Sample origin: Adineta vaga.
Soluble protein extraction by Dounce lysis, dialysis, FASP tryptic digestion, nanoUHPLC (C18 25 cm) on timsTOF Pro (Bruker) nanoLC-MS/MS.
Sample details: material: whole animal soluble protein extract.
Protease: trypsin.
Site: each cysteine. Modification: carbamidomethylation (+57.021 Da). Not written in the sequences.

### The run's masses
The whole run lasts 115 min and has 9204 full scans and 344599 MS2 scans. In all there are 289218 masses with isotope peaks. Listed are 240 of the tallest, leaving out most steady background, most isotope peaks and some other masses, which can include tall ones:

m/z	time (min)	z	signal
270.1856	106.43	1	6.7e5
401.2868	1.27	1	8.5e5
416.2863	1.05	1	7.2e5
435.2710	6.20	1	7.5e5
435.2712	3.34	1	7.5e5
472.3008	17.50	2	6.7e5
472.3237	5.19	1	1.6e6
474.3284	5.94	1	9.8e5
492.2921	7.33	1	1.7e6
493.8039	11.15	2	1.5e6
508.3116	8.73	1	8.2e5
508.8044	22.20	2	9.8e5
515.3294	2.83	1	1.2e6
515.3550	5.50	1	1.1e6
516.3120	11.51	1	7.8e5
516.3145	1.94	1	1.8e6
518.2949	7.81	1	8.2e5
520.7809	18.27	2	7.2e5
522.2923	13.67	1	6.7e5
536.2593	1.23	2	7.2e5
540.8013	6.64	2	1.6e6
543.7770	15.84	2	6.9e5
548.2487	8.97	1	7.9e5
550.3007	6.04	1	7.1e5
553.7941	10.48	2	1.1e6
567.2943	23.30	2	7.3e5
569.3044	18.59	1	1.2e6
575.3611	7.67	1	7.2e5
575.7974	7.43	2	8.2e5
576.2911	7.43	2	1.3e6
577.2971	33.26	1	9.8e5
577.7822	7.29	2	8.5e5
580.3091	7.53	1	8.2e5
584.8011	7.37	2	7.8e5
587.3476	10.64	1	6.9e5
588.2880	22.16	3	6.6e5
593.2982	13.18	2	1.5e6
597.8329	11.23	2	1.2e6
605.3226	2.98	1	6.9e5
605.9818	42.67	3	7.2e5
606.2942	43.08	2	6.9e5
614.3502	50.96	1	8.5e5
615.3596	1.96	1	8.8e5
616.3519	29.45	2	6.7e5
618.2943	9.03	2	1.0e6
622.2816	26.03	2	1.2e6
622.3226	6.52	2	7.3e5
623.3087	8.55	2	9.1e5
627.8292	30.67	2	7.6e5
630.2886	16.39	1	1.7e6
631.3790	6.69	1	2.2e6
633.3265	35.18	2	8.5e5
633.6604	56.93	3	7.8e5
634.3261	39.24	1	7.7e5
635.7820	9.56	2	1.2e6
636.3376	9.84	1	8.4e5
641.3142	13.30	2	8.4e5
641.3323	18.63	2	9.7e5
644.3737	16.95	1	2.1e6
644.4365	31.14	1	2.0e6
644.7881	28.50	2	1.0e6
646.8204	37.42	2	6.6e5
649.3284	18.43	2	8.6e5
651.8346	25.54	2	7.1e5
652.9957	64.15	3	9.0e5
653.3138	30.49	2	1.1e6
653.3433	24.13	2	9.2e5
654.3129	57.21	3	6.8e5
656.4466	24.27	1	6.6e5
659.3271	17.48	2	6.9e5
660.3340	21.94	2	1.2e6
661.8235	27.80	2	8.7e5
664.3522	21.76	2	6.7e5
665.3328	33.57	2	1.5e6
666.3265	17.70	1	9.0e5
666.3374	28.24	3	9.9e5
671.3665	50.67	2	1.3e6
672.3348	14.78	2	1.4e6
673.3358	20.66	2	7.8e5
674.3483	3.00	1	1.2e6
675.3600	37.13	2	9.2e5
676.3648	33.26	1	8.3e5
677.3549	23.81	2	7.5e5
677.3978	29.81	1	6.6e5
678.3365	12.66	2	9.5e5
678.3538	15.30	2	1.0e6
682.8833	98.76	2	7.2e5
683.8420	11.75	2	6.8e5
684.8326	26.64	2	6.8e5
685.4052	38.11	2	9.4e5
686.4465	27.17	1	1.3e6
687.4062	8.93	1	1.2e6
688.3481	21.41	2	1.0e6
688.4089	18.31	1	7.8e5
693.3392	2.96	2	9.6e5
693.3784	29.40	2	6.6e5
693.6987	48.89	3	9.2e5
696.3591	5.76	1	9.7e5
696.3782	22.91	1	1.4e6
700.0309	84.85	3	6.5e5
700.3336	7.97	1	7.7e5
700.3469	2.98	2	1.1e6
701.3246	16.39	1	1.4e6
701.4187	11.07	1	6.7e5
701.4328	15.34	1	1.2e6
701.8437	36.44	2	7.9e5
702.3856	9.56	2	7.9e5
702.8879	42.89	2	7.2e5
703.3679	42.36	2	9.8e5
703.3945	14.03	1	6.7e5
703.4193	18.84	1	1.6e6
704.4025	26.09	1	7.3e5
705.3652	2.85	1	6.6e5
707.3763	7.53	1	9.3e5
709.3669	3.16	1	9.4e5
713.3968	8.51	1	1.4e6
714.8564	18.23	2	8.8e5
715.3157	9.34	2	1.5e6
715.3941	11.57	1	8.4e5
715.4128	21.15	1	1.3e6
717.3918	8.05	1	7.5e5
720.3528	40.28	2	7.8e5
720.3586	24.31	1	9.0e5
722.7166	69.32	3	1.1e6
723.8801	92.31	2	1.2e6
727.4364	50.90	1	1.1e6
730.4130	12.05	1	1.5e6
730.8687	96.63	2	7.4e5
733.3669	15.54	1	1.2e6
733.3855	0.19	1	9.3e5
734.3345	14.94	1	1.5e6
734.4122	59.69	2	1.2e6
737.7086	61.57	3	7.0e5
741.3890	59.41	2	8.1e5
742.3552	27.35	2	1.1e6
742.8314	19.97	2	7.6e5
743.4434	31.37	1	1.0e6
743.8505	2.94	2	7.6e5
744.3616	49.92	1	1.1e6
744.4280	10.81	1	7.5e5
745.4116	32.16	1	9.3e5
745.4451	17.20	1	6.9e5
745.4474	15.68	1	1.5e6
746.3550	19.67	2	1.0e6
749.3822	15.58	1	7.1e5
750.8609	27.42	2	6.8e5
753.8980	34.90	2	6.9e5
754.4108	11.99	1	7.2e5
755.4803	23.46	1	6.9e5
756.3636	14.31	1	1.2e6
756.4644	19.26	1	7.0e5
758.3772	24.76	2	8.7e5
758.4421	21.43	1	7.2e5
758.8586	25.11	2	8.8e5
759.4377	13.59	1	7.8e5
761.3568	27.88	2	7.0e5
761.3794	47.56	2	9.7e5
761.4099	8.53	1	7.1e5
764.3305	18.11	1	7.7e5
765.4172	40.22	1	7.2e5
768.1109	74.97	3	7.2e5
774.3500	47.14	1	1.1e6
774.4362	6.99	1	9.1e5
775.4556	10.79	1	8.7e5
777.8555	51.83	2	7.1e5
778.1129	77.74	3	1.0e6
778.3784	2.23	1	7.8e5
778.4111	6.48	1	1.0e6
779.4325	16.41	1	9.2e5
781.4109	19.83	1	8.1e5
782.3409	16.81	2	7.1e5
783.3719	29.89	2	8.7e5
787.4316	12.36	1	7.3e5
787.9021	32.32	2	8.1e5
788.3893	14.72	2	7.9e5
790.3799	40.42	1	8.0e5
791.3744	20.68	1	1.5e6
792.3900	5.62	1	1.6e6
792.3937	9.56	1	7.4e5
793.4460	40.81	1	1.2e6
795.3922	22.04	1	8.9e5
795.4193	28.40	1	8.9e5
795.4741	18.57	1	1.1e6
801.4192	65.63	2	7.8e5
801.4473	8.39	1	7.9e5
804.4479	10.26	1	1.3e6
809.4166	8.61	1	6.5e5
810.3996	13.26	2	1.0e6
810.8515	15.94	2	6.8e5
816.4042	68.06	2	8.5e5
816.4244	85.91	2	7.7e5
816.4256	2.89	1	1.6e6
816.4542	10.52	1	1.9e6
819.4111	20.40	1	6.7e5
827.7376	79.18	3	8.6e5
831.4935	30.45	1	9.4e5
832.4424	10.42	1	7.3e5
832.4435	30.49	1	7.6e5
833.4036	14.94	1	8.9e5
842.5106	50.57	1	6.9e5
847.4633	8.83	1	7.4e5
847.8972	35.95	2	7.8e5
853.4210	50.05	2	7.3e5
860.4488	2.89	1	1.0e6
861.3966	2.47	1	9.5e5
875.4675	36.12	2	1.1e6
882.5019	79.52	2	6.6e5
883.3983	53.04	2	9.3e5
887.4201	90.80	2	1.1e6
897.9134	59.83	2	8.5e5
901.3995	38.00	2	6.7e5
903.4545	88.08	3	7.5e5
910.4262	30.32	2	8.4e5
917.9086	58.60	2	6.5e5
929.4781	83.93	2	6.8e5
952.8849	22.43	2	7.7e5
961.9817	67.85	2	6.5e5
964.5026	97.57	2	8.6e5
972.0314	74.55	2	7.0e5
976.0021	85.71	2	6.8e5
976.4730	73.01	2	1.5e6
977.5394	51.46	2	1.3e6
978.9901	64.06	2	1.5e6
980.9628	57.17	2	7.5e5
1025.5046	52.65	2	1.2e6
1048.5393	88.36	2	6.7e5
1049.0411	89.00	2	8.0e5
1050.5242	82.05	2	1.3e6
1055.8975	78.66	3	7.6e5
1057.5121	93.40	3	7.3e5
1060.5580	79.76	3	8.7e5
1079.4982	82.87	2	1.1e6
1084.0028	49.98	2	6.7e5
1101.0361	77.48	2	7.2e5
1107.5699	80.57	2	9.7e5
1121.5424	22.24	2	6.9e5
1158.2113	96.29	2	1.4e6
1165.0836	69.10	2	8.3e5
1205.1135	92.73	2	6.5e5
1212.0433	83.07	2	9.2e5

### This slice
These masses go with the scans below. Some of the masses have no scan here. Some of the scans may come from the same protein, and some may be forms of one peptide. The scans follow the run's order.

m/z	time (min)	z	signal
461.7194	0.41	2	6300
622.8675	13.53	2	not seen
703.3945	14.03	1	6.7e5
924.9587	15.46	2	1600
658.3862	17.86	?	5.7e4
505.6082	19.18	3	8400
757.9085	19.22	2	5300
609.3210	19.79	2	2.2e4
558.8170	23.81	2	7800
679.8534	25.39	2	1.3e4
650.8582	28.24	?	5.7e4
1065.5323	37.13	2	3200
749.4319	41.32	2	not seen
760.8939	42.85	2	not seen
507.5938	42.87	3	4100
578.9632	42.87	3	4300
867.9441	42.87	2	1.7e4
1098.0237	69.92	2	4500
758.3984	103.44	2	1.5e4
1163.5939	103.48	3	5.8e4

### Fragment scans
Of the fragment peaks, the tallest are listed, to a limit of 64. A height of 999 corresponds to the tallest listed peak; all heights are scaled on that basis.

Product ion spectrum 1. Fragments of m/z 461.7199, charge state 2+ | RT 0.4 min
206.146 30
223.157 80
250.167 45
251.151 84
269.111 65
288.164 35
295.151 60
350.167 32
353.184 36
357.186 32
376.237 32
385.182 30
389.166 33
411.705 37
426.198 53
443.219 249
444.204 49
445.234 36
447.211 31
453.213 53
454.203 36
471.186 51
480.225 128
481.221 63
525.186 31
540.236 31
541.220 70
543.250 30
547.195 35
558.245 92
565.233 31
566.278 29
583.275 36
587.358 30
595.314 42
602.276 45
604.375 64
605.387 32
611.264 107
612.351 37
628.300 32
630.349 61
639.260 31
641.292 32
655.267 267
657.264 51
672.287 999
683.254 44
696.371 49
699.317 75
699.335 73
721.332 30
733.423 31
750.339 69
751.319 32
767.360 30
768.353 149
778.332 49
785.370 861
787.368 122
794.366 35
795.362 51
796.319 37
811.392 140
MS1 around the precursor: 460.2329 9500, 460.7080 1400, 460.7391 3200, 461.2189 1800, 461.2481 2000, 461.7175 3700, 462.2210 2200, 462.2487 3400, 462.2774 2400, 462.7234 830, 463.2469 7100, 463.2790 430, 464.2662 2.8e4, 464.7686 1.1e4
Plausible peptides:
1. HLNDMHR - 0.99
Assignments: 223.157 = a2 | 251.151 = b2 | 295.151 = y2-NH3 | 426.198 = y3-NH3 | 443.219 = y3 | 453.213 = prec-NH3++ | 480.225 = b4 | 540.236 = y4-H2O | 541.220 = y4-NH3 | 558.245 = y4 | 611.264 = b5 | 655.267 = y5-NH3 | 672.287 = y5 | 767.360 = y6-H2O | 768.353 = y6-NH3 | 785.370 = y6

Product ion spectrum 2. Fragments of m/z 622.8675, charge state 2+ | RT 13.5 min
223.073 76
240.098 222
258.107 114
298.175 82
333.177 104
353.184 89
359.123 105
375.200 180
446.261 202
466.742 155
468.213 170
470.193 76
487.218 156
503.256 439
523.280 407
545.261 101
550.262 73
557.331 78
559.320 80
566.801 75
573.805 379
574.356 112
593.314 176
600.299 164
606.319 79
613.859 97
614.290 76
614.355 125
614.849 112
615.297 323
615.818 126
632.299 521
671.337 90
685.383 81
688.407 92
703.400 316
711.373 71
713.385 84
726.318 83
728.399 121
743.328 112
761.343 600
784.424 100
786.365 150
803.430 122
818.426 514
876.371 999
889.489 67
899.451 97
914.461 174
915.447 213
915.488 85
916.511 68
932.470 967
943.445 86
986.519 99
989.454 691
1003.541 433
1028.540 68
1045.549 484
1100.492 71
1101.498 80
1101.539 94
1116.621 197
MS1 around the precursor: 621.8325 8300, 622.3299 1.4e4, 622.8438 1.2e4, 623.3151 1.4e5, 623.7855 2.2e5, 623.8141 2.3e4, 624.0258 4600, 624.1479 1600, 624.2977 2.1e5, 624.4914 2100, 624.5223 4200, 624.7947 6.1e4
Plausible peptides:
1. KLSIDNGKLEK - 0.90
Assignments: 557.331 = b5 | 574.356 = y5 | 613.859 = prec-H2O++ | 614.355 = prec-NH3++ | 688.407 = y6 | 711.373 = b7-NH3 | 728.399 = b7 | 803.430 = y7 | 916.511 = y8 | 986.519 = y9-NH3 | 1003.541 = y9 | 1116.621 = y10
Likely co-fragmented peptide: EQLDEEQEAR (2+), giving 258.107 = b2 | 375.200 = y3 | 503.256 = y4 | 632.299 = y5 | 761.343 = y6 | 876.371 = y7 | 989.454 = y8

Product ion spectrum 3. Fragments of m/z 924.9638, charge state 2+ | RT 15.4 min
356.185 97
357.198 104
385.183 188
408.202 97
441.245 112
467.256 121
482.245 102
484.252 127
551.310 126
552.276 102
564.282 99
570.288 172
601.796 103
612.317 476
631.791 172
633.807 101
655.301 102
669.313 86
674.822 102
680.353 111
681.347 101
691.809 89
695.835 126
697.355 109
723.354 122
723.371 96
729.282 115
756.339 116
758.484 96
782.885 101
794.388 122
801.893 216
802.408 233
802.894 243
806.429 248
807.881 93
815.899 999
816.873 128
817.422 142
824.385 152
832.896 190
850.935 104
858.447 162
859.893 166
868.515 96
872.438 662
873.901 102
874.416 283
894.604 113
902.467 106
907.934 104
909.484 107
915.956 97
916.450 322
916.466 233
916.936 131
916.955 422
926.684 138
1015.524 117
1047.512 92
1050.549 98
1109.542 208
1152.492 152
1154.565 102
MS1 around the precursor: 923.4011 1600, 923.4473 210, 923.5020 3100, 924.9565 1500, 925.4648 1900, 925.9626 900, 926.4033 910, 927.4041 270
Plausible peptides:
1. LAQQQQHFQQQQHLS - 0.99
Assignments: 385.183 = QQQ internal | 441.245 = b4 | 482.245 = b8-H2O++ | 484.252 = y4 | 552.276 = b5-NH3 | 612.317 = y5 | 674.822 = b11-NH3++ | 695.835 = y11-H2O++ | 697.355 = b6 | 723.354 = y6-NH3 | 815.899 = b13++ | 824.385 = y13-NH3++ | 832.896 = y13++ | 859.893 = y14-NH3++ | 872.438 = b14++ | 915.956 = prec-H2O++ | 916.450 = prec-NH3++ | 916.955 = prec-NH3++ isotope | 1109.542 = b9

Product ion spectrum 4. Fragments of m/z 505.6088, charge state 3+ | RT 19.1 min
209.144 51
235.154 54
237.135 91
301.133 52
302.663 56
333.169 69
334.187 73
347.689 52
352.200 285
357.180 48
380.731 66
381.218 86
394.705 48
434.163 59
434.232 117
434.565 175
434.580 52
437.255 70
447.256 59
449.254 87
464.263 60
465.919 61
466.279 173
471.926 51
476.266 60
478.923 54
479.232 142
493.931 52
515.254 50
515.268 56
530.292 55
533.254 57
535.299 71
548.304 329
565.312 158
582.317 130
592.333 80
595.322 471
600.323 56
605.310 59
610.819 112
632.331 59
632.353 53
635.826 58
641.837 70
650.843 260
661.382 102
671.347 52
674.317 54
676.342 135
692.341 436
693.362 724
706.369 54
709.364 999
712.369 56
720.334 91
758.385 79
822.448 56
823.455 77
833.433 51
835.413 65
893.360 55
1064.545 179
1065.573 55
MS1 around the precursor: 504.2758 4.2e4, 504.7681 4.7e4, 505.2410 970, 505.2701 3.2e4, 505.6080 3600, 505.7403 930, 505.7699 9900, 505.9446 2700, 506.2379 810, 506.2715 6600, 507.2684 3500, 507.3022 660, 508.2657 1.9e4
Plausible peptides:
1. TLHVNQLNEYKR - 0.99
Assignments: 237.135 = HV internal | 334.187 = b3-H2O | 352.200 = b3 | 357.180 = LNE internal | 434.232 = y10+++ | 434.565 = y10+++ isotope | 449.254 = y3-NH3 | 464.263 = LHVN internal | 466.279 = y3 | 471.926 = y11+++ | 565.312 = b5 | 582.317 = y9++ | 595.322 = y4 | 641.837 = y10-H2O++ | 650.843 = y10++ | 676.342 = b6-NH3 | 692.341 = y5-NH3 | 693.362 = b6 | 709.364 = y5 | 822.448 = y6 | 1064.545 = y8

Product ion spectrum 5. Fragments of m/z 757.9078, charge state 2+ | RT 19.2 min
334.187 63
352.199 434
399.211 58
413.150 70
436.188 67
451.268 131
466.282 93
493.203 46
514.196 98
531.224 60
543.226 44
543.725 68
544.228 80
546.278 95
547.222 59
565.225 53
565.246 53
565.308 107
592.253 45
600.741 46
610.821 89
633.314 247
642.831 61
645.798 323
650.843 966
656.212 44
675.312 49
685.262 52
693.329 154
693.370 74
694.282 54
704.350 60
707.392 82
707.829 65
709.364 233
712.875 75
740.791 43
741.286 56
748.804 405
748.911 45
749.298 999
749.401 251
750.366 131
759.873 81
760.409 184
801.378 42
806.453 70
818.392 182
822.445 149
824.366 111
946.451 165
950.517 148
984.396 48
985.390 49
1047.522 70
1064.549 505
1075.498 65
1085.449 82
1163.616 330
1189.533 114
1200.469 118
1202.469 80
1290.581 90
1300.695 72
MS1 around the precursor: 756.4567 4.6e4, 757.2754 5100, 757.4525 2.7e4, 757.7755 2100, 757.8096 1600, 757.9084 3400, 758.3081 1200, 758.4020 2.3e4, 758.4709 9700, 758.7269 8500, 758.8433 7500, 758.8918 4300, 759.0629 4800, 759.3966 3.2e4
Same neutral mass as scan 4, at another charge and at about the same time. Shared peaks include scan 4's b3, b5, b6, y3, y5, y6, y8 and y10++.
Plausible peptides:
1. TLHVNQLNEYKR - 0.99
Assignments: 334.187 = b3-H2O | 352.199 = b3 | 451.268 = b4 | 466.282 = y3 | 565.308 = b5 | 650.843 = y10++ | 693.370 = b6 | 707.392 = y11++ | 709.364 = y5 | 748.911 = prec-H2O++ | 749.401 = prec-NH3++ | 806.453 = b7 | 822.445 = y6 | 950.517 = y7 | 1047.522 = y8-NH3 | 1064.549 = y8 | 1163.616 = y9 | 1300.695 = y10

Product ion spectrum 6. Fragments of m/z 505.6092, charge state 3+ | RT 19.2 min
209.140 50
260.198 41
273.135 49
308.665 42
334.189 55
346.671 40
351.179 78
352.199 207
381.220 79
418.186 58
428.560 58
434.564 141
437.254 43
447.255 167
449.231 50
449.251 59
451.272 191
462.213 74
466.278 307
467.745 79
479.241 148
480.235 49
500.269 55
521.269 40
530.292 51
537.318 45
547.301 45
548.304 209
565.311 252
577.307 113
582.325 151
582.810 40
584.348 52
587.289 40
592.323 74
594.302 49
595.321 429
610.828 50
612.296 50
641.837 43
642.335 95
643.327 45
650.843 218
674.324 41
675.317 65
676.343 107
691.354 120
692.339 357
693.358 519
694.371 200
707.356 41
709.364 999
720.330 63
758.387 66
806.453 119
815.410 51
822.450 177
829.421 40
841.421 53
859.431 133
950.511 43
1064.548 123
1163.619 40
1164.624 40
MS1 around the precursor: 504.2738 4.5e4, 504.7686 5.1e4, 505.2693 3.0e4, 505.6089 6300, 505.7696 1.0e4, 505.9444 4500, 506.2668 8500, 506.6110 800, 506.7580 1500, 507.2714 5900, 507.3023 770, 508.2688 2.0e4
The same precursor as scan 4 and at about the same time. The peaks in common include that scan's b3, b5, y3, y4, y5, y6, y8 and y10++.
Plausible peptides:
1. TLHVNQLNEYKR - 0.99
Assignments: 334.189 = b3-H2O | 346.671 = y5-NH3++ | 351.179 = HVN internal | 352.199 = b3 | 449.251 = y3-NH3 | 451.272 = b4 | 466.278 = y3 | 479.241 = HVNQ internal | 537.318 = a5 | 547.301 = b5-H2O | 565.311 = b5 | 577.307 = y4-H2O | 595.321 = y4 | 641.837 = y10-H2O++ | 642.335 = y10-NH3++ | 650.843 = y10++ | 676.343 = b6-NH3 | 691.354 = y5-H2O | 692.339 = y5-NH3 | 709.364 = y5 | 806.453 = b7 | 822.450 = y6 | 950.511 = y7 | 1064.548 = y8 | 1163.619 = y9 | 1164.624 = y9 isotope

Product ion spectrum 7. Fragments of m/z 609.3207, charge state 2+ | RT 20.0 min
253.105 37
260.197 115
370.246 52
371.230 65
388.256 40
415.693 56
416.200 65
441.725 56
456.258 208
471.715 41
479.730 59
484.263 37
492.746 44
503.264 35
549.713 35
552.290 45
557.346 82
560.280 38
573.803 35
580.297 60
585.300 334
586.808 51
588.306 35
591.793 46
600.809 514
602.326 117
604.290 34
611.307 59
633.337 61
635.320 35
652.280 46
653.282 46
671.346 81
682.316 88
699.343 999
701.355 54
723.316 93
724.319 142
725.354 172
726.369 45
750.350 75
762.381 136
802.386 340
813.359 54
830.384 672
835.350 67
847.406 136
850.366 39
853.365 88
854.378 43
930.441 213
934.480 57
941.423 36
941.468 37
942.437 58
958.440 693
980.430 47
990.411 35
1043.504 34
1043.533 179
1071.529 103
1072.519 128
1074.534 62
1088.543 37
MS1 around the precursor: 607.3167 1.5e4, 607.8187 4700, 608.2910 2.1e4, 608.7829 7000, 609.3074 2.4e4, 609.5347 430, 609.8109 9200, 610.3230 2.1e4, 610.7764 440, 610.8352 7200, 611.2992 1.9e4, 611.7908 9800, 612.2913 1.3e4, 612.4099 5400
Plausible peptides:
1. RLADENMQLK - 0.99
Assignments: 260.197 = y2 | 370.246 = y3-H2O | 371.230 = y3-NH3 | 388.256 = y3 | 415.693 = b7++ | 456.258 = b4 | 479.730 = b8++ | 585.300 = b5 | 600.809 = prec-NH3++ | 633.337 = y5 | 671.346 = a6 | 682.316 = b6-NH3 | 699.343 = b6 | 762.381 = y6 | 802.386 = a7 | 813.359 = b7-NH3 | 830.384 = b7 | 930.441 = y8-H2O | 941.423 = b8-NH3 | 958.440 = b8 | 1043.533 = y9-H2O | 1071.529 = b9

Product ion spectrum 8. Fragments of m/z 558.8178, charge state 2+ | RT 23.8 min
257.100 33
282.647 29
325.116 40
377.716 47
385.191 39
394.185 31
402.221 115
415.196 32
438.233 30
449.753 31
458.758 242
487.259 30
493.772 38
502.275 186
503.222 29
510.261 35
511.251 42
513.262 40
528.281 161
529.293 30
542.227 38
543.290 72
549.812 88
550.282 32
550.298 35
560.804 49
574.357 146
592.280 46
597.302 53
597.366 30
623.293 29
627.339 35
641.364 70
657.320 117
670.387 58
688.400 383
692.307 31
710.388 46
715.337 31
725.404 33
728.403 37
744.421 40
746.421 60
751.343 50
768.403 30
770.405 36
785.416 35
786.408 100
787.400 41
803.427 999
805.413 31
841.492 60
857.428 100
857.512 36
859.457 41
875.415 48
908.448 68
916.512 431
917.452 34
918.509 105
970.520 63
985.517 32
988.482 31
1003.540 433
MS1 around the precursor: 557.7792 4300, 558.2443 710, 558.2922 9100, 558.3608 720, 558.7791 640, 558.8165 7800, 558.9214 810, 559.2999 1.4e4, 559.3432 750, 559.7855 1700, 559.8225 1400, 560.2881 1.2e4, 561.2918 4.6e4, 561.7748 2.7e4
Against scan 2, this peptide measures about 128.10 Da lighter. Recurring here: that scan's y5, y6, y7, y8 and y9.
Plausible peptides:
1. LSIDNGKLEK - 0.99
Assignments: 402.221 = y7++ | 415.196 = DNGK internal | 449.753 = y8-H2O++ | 458.758 = y8++ | 502.275 = y9++ | 549.812 = prec-H2O++ | 550.298 = prec-NH3++ | 574.357 = y5 | 670.387 = y6-H2O | 688.400 = y6 | 710.388 = b7-H2O | 728.403 = b7 | 785.416 = y7-H2O | 786.408 = y7-NH3 | 803.427 = y7 | 916.512 = y8 | 970.520 = b9 | 1003.540 = y9

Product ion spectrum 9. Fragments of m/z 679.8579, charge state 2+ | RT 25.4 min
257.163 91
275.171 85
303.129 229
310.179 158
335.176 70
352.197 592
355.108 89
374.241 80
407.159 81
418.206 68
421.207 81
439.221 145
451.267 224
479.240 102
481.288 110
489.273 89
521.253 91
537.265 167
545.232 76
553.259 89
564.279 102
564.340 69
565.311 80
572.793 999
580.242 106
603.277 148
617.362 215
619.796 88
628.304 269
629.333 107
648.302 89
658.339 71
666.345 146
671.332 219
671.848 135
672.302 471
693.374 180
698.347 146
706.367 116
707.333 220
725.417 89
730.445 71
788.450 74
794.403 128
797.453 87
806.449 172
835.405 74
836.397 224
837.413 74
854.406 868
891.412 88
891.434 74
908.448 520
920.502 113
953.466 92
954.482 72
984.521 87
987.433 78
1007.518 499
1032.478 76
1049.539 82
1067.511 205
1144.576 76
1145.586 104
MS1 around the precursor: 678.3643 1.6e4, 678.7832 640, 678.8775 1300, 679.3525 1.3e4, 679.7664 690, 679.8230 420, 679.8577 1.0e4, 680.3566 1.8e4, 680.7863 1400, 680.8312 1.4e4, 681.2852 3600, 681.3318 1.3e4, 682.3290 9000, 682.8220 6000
Against scan 5, the neutral mass is about 156.10 Da lighter. Recurring here: scan 5's b3, b4, b5, b6 and b7. Shifted by that mass: that scan's y3 to 310.179 (y2 here), y5 to 553.259 (y4 here), y6 to 666.345 (y5 here), y7 to 794.403 (y6 here), y8 to 908.448 (y7 here).
Plausible peptides:
1. TLHVNQLNEYK - 0.99
Assignments: 310.179 = y2 | 352.197 = b3 | 407.159 = NEY internal | 421.207 = y3-H2O | 439.221 = y3 | 451.267 = b4 | 479.240 = HVNQ internal | 553.259 = y4 | 564.279 = y9-NH3++ | 565.311 = b5 | 572.793 = y9++ | 629.333 = y10++ | 666.345 = y5 | 693.374 = b6 | 788.450 = b7-H2O | 794.403 = y6 | 806.449 = b7 | 891.412 = y7-NH3 | 908.448 = y7 | 920.502 = b8 | 1007.518 = y8 | 1049.539 = b9 | 1144.576 = y9 | 1145.586 = y9 isotope

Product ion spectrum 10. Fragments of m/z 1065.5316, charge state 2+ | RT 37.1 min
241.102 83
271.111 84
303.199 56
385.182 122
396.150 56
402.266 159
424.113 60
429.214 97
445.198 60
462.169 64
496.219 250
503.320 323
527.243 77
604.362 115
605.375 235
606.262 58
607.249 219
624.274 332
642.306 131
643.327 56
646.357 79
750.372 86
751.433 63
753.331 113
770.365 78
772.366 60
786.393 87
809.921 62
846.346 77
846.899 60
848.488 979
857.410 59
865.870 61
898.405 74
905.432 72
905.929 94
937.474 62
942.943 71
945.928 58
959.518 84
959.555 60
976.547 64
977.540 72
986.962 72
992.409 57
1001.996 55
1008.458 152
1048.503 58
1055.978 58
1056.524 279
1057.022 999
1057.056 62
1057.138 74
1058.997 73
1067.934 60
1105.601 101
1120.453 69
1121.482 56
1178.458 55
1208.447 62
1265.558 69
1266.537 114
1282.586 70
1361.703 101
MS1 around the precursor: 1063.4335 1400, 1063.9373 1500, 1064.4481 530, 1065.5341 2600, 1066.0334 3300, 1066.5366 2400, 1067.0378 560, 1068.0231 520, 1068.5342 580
Plausible peptides:
1. QQQQQQQQEQPFTTVVGK - 0.99
Assignments: 303.199 = y3 | 385.182 = b3 | 402.266 = y4 | 496.219 = b4-NH3 | 503.320 = y5 | 604.362 = y6 | 624.274 = b5-NH3 | 751.433 = y7 | 848.488 = y8 | 937.474 = y16++ | 959.518 = y9-NH3 | 976.547 = y9 | 1008.458 = b8-NH3 | 1056.524 = prec-H2O++ | 1057.022 = prec-NH3++ | 1105.601 = y10 | 1265.558 = b10-NH3 | 1282.586 = b10 | 1361.703 = y12

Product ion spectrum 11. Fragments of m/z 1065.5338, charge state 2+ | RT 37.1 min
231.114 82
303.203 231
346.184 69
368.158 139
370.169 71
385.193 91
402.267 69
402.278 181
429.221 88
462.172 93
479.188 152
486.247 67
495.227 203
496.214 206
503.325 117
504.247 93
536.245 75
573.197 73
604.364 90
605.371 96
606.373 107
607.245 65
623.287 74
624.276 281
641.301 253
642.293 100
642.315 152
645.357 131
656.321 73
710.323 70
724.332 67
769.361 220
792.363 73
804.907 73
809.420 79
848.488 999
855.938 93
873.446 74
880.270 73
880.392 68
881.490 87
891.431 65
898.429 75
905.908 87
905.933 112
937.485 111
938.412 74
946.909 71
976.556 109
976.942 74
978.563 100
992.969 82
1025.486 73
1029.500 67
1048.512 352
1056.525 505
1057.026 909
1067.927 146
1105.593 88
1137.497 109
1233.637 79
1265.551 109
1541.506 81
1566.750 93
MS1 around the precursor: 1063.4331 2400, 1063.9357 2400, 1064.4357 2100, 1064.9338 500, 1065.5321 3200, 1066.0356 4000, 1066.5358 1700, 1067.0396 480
Same precursor as scan 10 and at about the same time. Recurring here: scan 10's y3, y4, y5, y6, y8, y9, y10 and y16++.
Plausible peptides:
1. QQQQQQQQEQPFTTVVGK - 0.99
Assignments: 303.203 = y3 | 368.158 = b3-NH3 | 402.267 = y4 | 495.227 = b4-H2O | 496.214 = b4-NH3 | 503.325 = y5 | 604.364 = y6 | 623.287 = b5-H2O | 624.276 = b5-NH3 | 641.301 = b5 | 769.361 = b6 | 809.420 = y14++ | 848.488 = y8 | 873.446 = y15++ | 880.392 = b7-NH3 | 937.485 = y16++ | 976.556 = y9 | 1025.486 = b8 | 1056.525 = prec-H2O++ | 1057.026 = prec-NH3++ | 1105.593 = y10 | 1137.497 = b9-NH3 | 1233.637 = y11 | 1265.551 = b10-NH3

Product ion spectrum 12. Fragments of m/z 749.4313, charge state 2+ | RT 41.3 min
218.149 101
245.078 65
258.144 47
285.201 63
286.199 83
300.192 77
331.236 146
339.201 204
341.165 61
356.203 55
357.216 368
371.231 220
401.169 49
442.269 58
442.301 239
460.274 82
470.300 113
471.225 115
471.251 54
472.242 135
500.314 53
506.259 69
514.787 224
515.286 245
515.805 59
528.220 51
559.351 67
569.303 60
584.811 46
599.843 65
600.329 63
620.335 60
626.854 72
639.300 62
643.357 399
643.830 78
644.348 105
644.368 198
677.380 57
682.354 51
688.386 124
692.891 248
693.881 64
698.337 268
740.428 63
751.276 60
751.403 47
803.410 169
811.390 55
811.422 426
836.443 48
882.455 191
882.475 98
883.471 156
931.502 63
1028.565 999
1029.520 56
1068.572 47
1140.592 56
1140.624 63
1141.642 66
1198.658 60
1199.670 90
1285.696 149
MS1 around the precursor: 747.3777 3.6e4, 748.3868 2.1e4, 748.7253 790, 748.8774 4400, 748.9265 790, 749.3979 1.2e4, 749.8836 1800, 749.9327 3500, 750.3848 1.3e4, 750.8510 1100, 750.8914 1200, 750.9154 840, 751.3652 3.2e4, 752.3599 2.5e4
Plausible peptides: not identified

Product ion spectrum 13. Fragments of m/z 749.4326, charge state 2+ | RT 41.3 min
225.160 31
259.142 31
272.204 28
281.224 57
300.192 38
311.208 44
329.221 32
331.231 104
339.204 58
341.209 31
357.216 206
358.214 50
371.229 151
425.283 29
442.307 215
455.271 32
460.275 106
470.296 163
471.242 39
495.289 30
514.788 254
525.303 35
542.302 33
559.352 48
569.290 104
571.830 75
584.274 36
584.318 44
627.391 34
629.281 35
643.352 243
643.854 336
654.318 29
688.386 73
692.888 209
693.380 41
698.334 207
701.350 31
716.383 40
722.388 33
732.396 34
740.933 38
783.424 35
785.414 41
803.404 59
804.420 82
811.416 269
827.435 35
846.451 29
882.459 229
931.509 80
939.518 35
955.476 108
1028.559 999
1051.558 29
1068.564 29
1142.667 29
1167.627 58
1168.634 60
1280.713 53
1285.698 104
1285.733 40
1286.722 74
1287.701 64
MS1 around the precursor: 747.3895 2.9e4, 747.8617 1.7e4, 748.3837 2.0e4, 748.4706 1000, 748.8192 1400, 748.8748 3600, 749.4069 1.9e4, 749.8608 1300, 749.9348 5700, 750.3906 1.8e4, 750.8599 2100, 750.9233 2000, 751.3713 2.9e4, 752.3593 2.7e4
Plausible peptides: unknown

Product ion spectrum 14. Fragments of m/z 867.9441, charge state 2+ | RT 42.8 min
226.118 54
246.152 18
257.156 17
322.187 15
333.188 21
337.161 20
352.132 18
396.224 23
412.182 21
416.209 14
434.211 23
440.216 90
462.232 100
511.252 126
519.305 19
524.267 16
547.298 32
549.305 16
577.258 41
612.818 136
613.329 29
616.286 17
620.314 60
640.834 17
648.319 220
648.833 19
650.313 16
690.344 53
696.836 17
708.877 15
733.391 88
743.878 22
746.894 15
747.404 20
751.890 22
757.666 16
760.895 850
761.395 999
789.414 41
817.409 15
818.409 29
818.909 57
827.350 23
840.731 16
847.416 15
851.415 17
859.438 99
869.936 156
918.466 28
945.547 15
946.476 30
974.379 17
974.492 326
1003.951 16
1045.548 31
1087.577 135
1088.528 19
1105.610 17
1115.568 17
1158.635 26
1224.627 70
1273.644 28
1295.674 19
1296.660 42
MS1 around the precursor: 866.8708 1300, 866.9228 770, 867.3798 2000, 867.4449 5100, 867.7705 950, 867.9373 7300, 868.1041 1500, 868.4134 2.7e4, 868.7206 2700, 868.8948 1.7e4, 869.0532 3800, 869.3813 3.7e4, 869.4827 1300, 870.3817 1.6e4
Plausible peptides:
1. VDPQAHIGQVLDESAR - 0.99
Assignments: 226.118 = PQ internal | 246.152 = y2 | 322.187 = AHI internal | 333.188 = y3 | 337.161 = QAH internal | 412.182 = DPQA internal | 440.216 = b4 | 462.232 = y4 | 511.252 = b5 | 547.298 = PQAHI internal | 577.258 = y5 | 612.818 = y11++ | 620.314 = a6 | 648.319 = b6 | 690.344 = y6 | 751.890 = y14-H2O++ | 760.895 = y14++ | 761.395 = b7 | 789.414 = y7 | 818.409 = b8 | 859.438 = prec-NH3++ | 946.476 = b9 | 974.492 = y9 | 1045.548 = b10 | 1087.577 = y10 | 1158.635 = b11 | 1224.627 = y11 | 1273.644 = b12 | 1295.674 = y12

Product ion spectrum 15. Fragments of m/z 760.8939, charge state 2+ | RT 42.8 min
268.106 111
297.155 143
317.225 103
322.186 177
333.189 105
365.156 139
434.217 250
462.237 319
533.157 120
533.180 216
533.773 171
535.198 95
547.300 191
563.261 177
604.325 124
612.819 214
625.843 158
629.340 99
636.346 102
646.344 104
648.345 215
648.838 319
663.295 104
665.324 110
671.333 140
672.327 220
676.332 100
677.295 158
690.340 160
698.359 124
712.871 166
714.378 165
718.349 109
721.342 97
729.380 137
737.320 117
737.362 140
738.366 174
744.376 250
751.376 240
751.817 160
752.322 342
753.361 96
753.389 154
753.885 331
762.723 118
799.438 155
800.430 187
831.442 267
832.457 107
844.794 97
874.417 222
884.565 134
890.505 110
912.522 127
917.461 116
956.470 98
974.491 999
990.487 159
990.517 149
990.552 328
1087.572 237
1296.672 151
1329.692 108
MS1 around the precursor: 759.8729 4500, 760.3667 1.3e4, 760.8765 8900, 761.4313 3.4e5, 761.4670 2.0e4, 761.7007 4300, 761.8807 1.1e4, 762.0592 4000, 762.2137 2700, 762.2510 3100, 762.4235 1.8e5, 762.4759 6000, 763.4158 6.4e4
Against scan 14, the neutral mass is about 214.10 Da lighter. Recurring here: that scan's y3, y4, y6, y9, y10 and y11++. Moved by the same mass: scan 14's b5 to 297.155 (b3 here), b6 to 434.217 (b4 here), b7 to 547.300 (b5 here), b10 to 831.442 (b8 here).
Plausible peptides:
1. PQAHIGQVLDESAR - 0.99
Assignments: 297.155 = b3 | 322.186 = AHI internal | 333.189 = y3 | 434.217 = b4 | 462.237 = y4 | 547.300 = b5 | 604.325 = b6 | 612.819 = y11++ | 648.345 = y12++ | 665.324 = b13-NH3++ | 672.327 = y6-H2O | 690.340 = y6 | 714.378 = b7-H2O | 831.442 = b8 | 917.461 = y8 | 956.470 = y9-H2O | 974.491 = y9 | 1087.572 = y10

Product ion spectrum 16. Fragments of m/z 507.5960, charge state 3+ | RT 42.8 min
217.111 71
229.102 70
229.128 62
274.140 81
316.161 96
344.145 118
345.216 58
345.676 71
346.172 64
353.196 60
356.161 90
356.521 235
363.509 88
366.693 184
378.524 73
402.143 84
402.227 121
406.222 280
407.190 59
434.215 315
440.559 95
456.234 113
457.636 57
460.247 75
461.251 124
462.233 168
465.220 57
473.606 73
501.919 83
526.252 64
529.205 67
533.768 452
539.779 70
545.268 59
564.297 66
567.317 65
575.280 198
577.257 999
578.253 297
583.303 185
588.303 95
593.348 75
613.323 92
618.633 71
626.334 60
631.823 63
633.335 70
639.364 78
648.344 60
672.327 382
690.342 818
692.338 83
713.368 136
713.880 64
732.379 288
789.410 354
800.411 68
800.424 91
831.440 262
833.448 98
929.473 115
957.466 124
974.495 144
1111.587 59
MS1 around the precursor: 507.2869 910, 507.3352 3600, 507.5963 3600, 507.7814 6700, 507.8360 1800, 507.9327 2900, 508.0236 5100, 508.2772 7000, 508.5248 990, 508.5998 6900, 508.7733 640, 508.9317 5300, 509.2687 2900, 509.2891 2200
Same neutral mass as scan 15, in a different charge state and at about the same time. Recurring here: that scan's b4, b8, y4, y6, y9 and y12++.
Plausible peptides:
1. PQAHIGQVLDESAR - 0.99
Assignments: 229.128 = y2-NH3 | 316.161 = y3-NH3 | 345.676 = y6++ | 366.693 = b7++ | 406.222 = a4 | 434.215 = b4 | 462.233 = y4 | 501.919 = prec-NH3+++ | 577.257 = y5 | 648.344 = y12++ | 672.327 = y6-H2O | 690.342 = y6 | 732.379 = b7 | 789.410 = y7 | 831.440 = b8 | 957.466 = y9-NH3 | 974.495 = y9

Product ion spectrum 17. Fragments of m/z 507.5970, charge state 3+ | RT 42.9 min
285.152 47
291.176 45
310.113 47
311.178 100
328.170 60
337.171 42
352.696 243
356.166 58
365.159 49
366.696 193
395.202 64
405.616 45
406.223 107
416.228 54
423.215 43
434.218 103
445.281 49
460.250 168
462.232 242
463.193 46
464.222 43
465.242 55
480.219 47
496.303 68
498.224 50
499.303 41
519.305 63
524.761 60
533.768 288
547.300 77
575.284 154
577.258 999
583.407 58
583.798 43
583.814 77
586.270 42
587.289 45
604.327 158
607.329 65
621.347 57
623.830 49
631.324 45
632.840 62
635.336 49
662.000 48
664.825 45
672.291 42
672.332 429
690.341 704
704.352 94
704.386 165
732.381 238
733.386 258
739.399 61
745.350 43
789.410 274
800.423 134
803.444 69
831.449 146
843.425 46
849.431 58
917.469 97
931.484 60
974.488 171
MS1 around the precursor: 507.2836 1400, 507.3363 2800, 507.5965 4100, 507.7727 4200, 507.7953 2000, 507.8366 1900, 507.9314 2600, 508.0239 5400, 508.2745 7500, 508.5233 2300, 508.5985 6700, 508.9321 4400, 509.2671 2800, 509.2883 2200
The same precursor as scan 16 and at about the same time. Shared peaks include scan 16's b7, b7++, b8, y4, y5, y6, y7 and y9.
Plausible peptides:
1. PQAHIGQVLDESAR - 0.99
Assignments: 366.696 = b7++ | 406.223 = a4 | 416.228 = b8++ | 434.218 = b4 | 462.232 = y4 | 519.305 = a5 | 547.300 = b5 | 577.258 = y5 | 587.289 = b6-NH3 | 604.327 = b6 | 664.825 = b13-H2O++ | 672.332 = y6-H2O | 690.341 = y6 | 704.386 = a7 | 732.381 = b7 | 789.410 = y7 | 831.449 = b8 | 917.469 = y8 | 974.488 = y9

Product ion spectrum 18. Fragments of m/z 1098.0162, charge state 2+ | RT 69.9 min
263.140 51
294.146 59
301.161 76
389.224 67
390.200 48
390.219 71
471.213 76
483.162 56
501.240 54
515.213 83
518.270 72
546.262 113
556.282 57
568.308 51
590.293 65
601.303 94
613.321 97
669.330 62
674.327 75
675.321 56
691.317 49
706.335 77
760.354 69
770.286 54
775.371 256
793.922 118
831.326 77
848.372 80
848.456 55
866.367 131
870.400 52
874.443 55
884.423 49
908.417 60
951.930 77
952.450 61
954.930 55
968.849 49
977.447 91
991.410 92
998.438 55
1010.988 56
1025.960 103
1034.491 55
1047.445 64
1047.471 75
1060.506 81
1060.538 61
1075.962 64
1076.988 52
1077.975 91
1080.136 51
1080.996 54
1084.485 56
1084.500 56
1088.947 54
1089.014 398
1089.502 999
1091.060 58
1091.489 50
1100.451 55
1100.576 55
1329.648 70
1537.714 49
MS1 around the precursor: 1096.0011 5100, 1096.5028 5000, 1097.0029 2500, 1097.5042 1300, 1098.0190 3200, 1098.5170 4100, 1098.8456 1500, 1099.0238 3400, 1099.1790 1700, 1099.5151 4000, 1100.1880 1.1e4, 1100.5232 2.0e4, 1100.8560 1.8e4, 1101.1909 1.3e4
Plausible peptides: unidentified

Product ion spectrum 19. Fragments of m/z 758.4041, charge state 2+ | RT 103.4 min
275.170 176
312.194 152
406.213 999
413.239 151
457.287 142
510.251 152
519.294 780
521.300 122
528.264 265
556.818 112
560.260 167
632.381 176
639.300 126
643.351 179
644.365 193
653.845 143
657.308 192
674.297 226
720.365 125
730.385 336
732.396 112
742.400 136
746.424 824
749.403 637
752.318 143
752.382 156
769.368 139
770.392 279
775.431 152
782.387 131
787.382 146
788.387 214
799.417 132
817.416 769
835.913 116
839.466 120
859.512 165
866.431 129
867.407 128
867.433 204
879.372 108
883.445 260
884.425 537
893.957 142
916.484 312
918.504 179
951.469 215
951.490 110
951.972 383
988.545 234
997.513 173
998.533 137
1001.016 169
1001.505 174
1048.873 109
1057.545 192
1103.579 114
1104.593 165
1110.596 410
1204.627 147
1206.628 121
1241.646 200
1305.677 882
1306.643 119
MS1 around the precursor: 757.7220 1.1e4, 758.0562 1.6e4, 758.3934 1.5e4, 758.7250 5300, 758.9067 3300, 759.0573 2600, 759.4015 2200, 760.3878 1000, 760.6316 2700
Plausible peptides:
1. PLTTDELNIIMQK - 0.99
Assignments: 275.170 = y2 | 312.194 = b3 | 406.213 = y3 | 413.239 = b4 | 510.251 = b5-H2O | 519.294 = y4 | 528.264 = b5 | 632.381 = y5 | 639.300 = b6-H2O | 657.308 = b6 | 742.400 = a7 | 746.424 = y6 | 749.403 = prec-H2O++ | 752.382 = b7-H2O | 770.392 = b7 | 859.512 = y7 | 866.431 = b8-H2O | 867.407 = b8-NH3 | 884.425 = b8 | 988.545 = y8 | 997.513 = b9 | 1103.579 = y9 | 1110.596 = b10 | 1204.627 = y10 | 1241.646 = b11 | 1305.677 = y11

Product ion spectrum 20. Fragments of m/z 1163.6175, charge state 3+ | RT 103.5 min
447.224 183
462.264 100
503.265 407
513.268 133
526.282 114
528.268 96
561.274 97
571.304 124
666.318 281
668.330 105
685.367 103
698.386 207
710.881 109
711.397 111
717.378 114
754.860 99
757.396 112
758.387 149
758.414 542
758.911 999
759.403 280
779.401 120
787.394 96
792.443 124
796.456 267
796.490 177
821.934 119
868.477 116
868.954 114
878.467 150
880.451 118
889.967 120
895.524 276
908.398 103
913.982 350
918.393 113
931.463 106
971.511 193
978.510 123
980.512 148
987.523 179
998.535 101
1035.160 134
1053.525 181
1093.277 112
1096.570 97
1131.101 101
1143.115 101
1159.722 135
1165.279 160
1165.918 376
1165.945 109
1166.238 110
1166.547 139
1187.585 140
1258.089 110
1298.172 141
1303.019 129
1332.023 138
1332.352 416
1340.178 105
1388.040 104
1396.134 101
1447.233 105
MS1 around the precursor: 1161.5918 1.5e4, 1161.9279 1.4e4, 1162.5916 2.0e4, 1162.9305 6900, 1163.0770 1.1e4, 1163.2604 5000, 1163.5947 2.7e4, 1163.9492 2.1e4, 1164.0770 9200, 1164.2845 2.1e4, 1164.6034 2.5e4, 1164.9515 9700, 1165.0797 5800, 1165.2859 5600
Plausible peptides:
1. ALPTSQVVVTELMSALDAFPLTTDELNIIMQK - 0.60
Assignments: 758.414 = y13++ | 796.456 = b8 | 895.524 = b9 | 971.511 = y8-NH3 | 1187.585 = y10-NH3
Likely co-fragmented peptide: GVIWNSDLIETLELQNLLLNAMQTIYGAEAR (3+), giving 666.318 = y6 | 779.401 = y7 | 880.451 = y8 | 998.535 = b9

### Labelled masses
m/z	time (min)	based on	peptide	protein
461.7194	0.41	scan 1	HLNDMHR	Uncharacterized protein (A0A815A3L9)
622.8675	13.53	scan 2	KLSIDNGKLEK	Uncharacterized protein (A0A815A3L9)
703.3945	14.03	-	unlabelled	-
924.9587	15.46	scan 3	LAQQQQHFQQQQHLS	Uncharacterized protein (A0A815A3L9)
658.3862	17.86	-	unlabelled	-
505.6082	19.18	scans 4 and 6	TLHVNQLNEYKR	a variant or close relative of Uncharacterized protein (A0A815A3L9)
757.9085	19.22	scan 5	TLHVNQLNEYKR	a variant or close relative of Uncharacterized protein (A0A815A3L9)
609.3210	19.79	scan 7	RLADENMQLK	Uncharacterized protein (A0A815A3L9)
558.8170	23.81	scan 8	LSIDNGKLEK	Uncharacterized protein (A0A815A3L9)
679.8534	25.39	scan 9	TLHVNQLNEYK	Uncharacterized protein (A0A815A3L9)
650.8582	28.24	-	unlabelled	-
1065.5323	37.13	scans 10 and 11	QQQQQQQQEQPFTTVVGK	Uncharacterized protein (A0A815A3L9)
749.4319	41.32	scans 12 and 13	unlabelled	-
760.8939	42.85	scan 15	PQAHIGQVLDESAR	Uncharacterized protein (A0A815A3L9)
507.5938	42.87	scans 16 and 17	PQAHIGQVLDESAR	Uncharacterized protein (A0A815A3L9)
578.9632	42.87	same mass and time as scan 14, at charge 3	VDPQAHIGQVLDESAR	Uncharacterized protein (A0A815A3L9)
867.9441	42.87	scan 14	VDPQAHIGQVLDESAR	Uncharacterized protein (A0A815A3L9)
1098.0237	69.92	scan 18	unlabelled	-
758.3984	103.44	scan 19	PLTTDELNIIMQK	Uncharacterized protein (A0A815A3L9)
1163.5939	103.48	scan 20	ALPTSQVVVTELMSALDAFPLTTDELNIIMQK (uncertain)	Uncharacterized protein (A0A815A3L9), if the peptide is right

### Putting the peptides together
- Scans 1, 2, 3, 4, 5, 6, 7, 8, 9, 10, 11, 14, 15, 16, 17 and 19: 11 peptides of Uncharacterized protein (XAT740_LOCUS26409, A0A815A3L9, Adineta ricciae) or of its close relatives. Scan 20 may belong here too.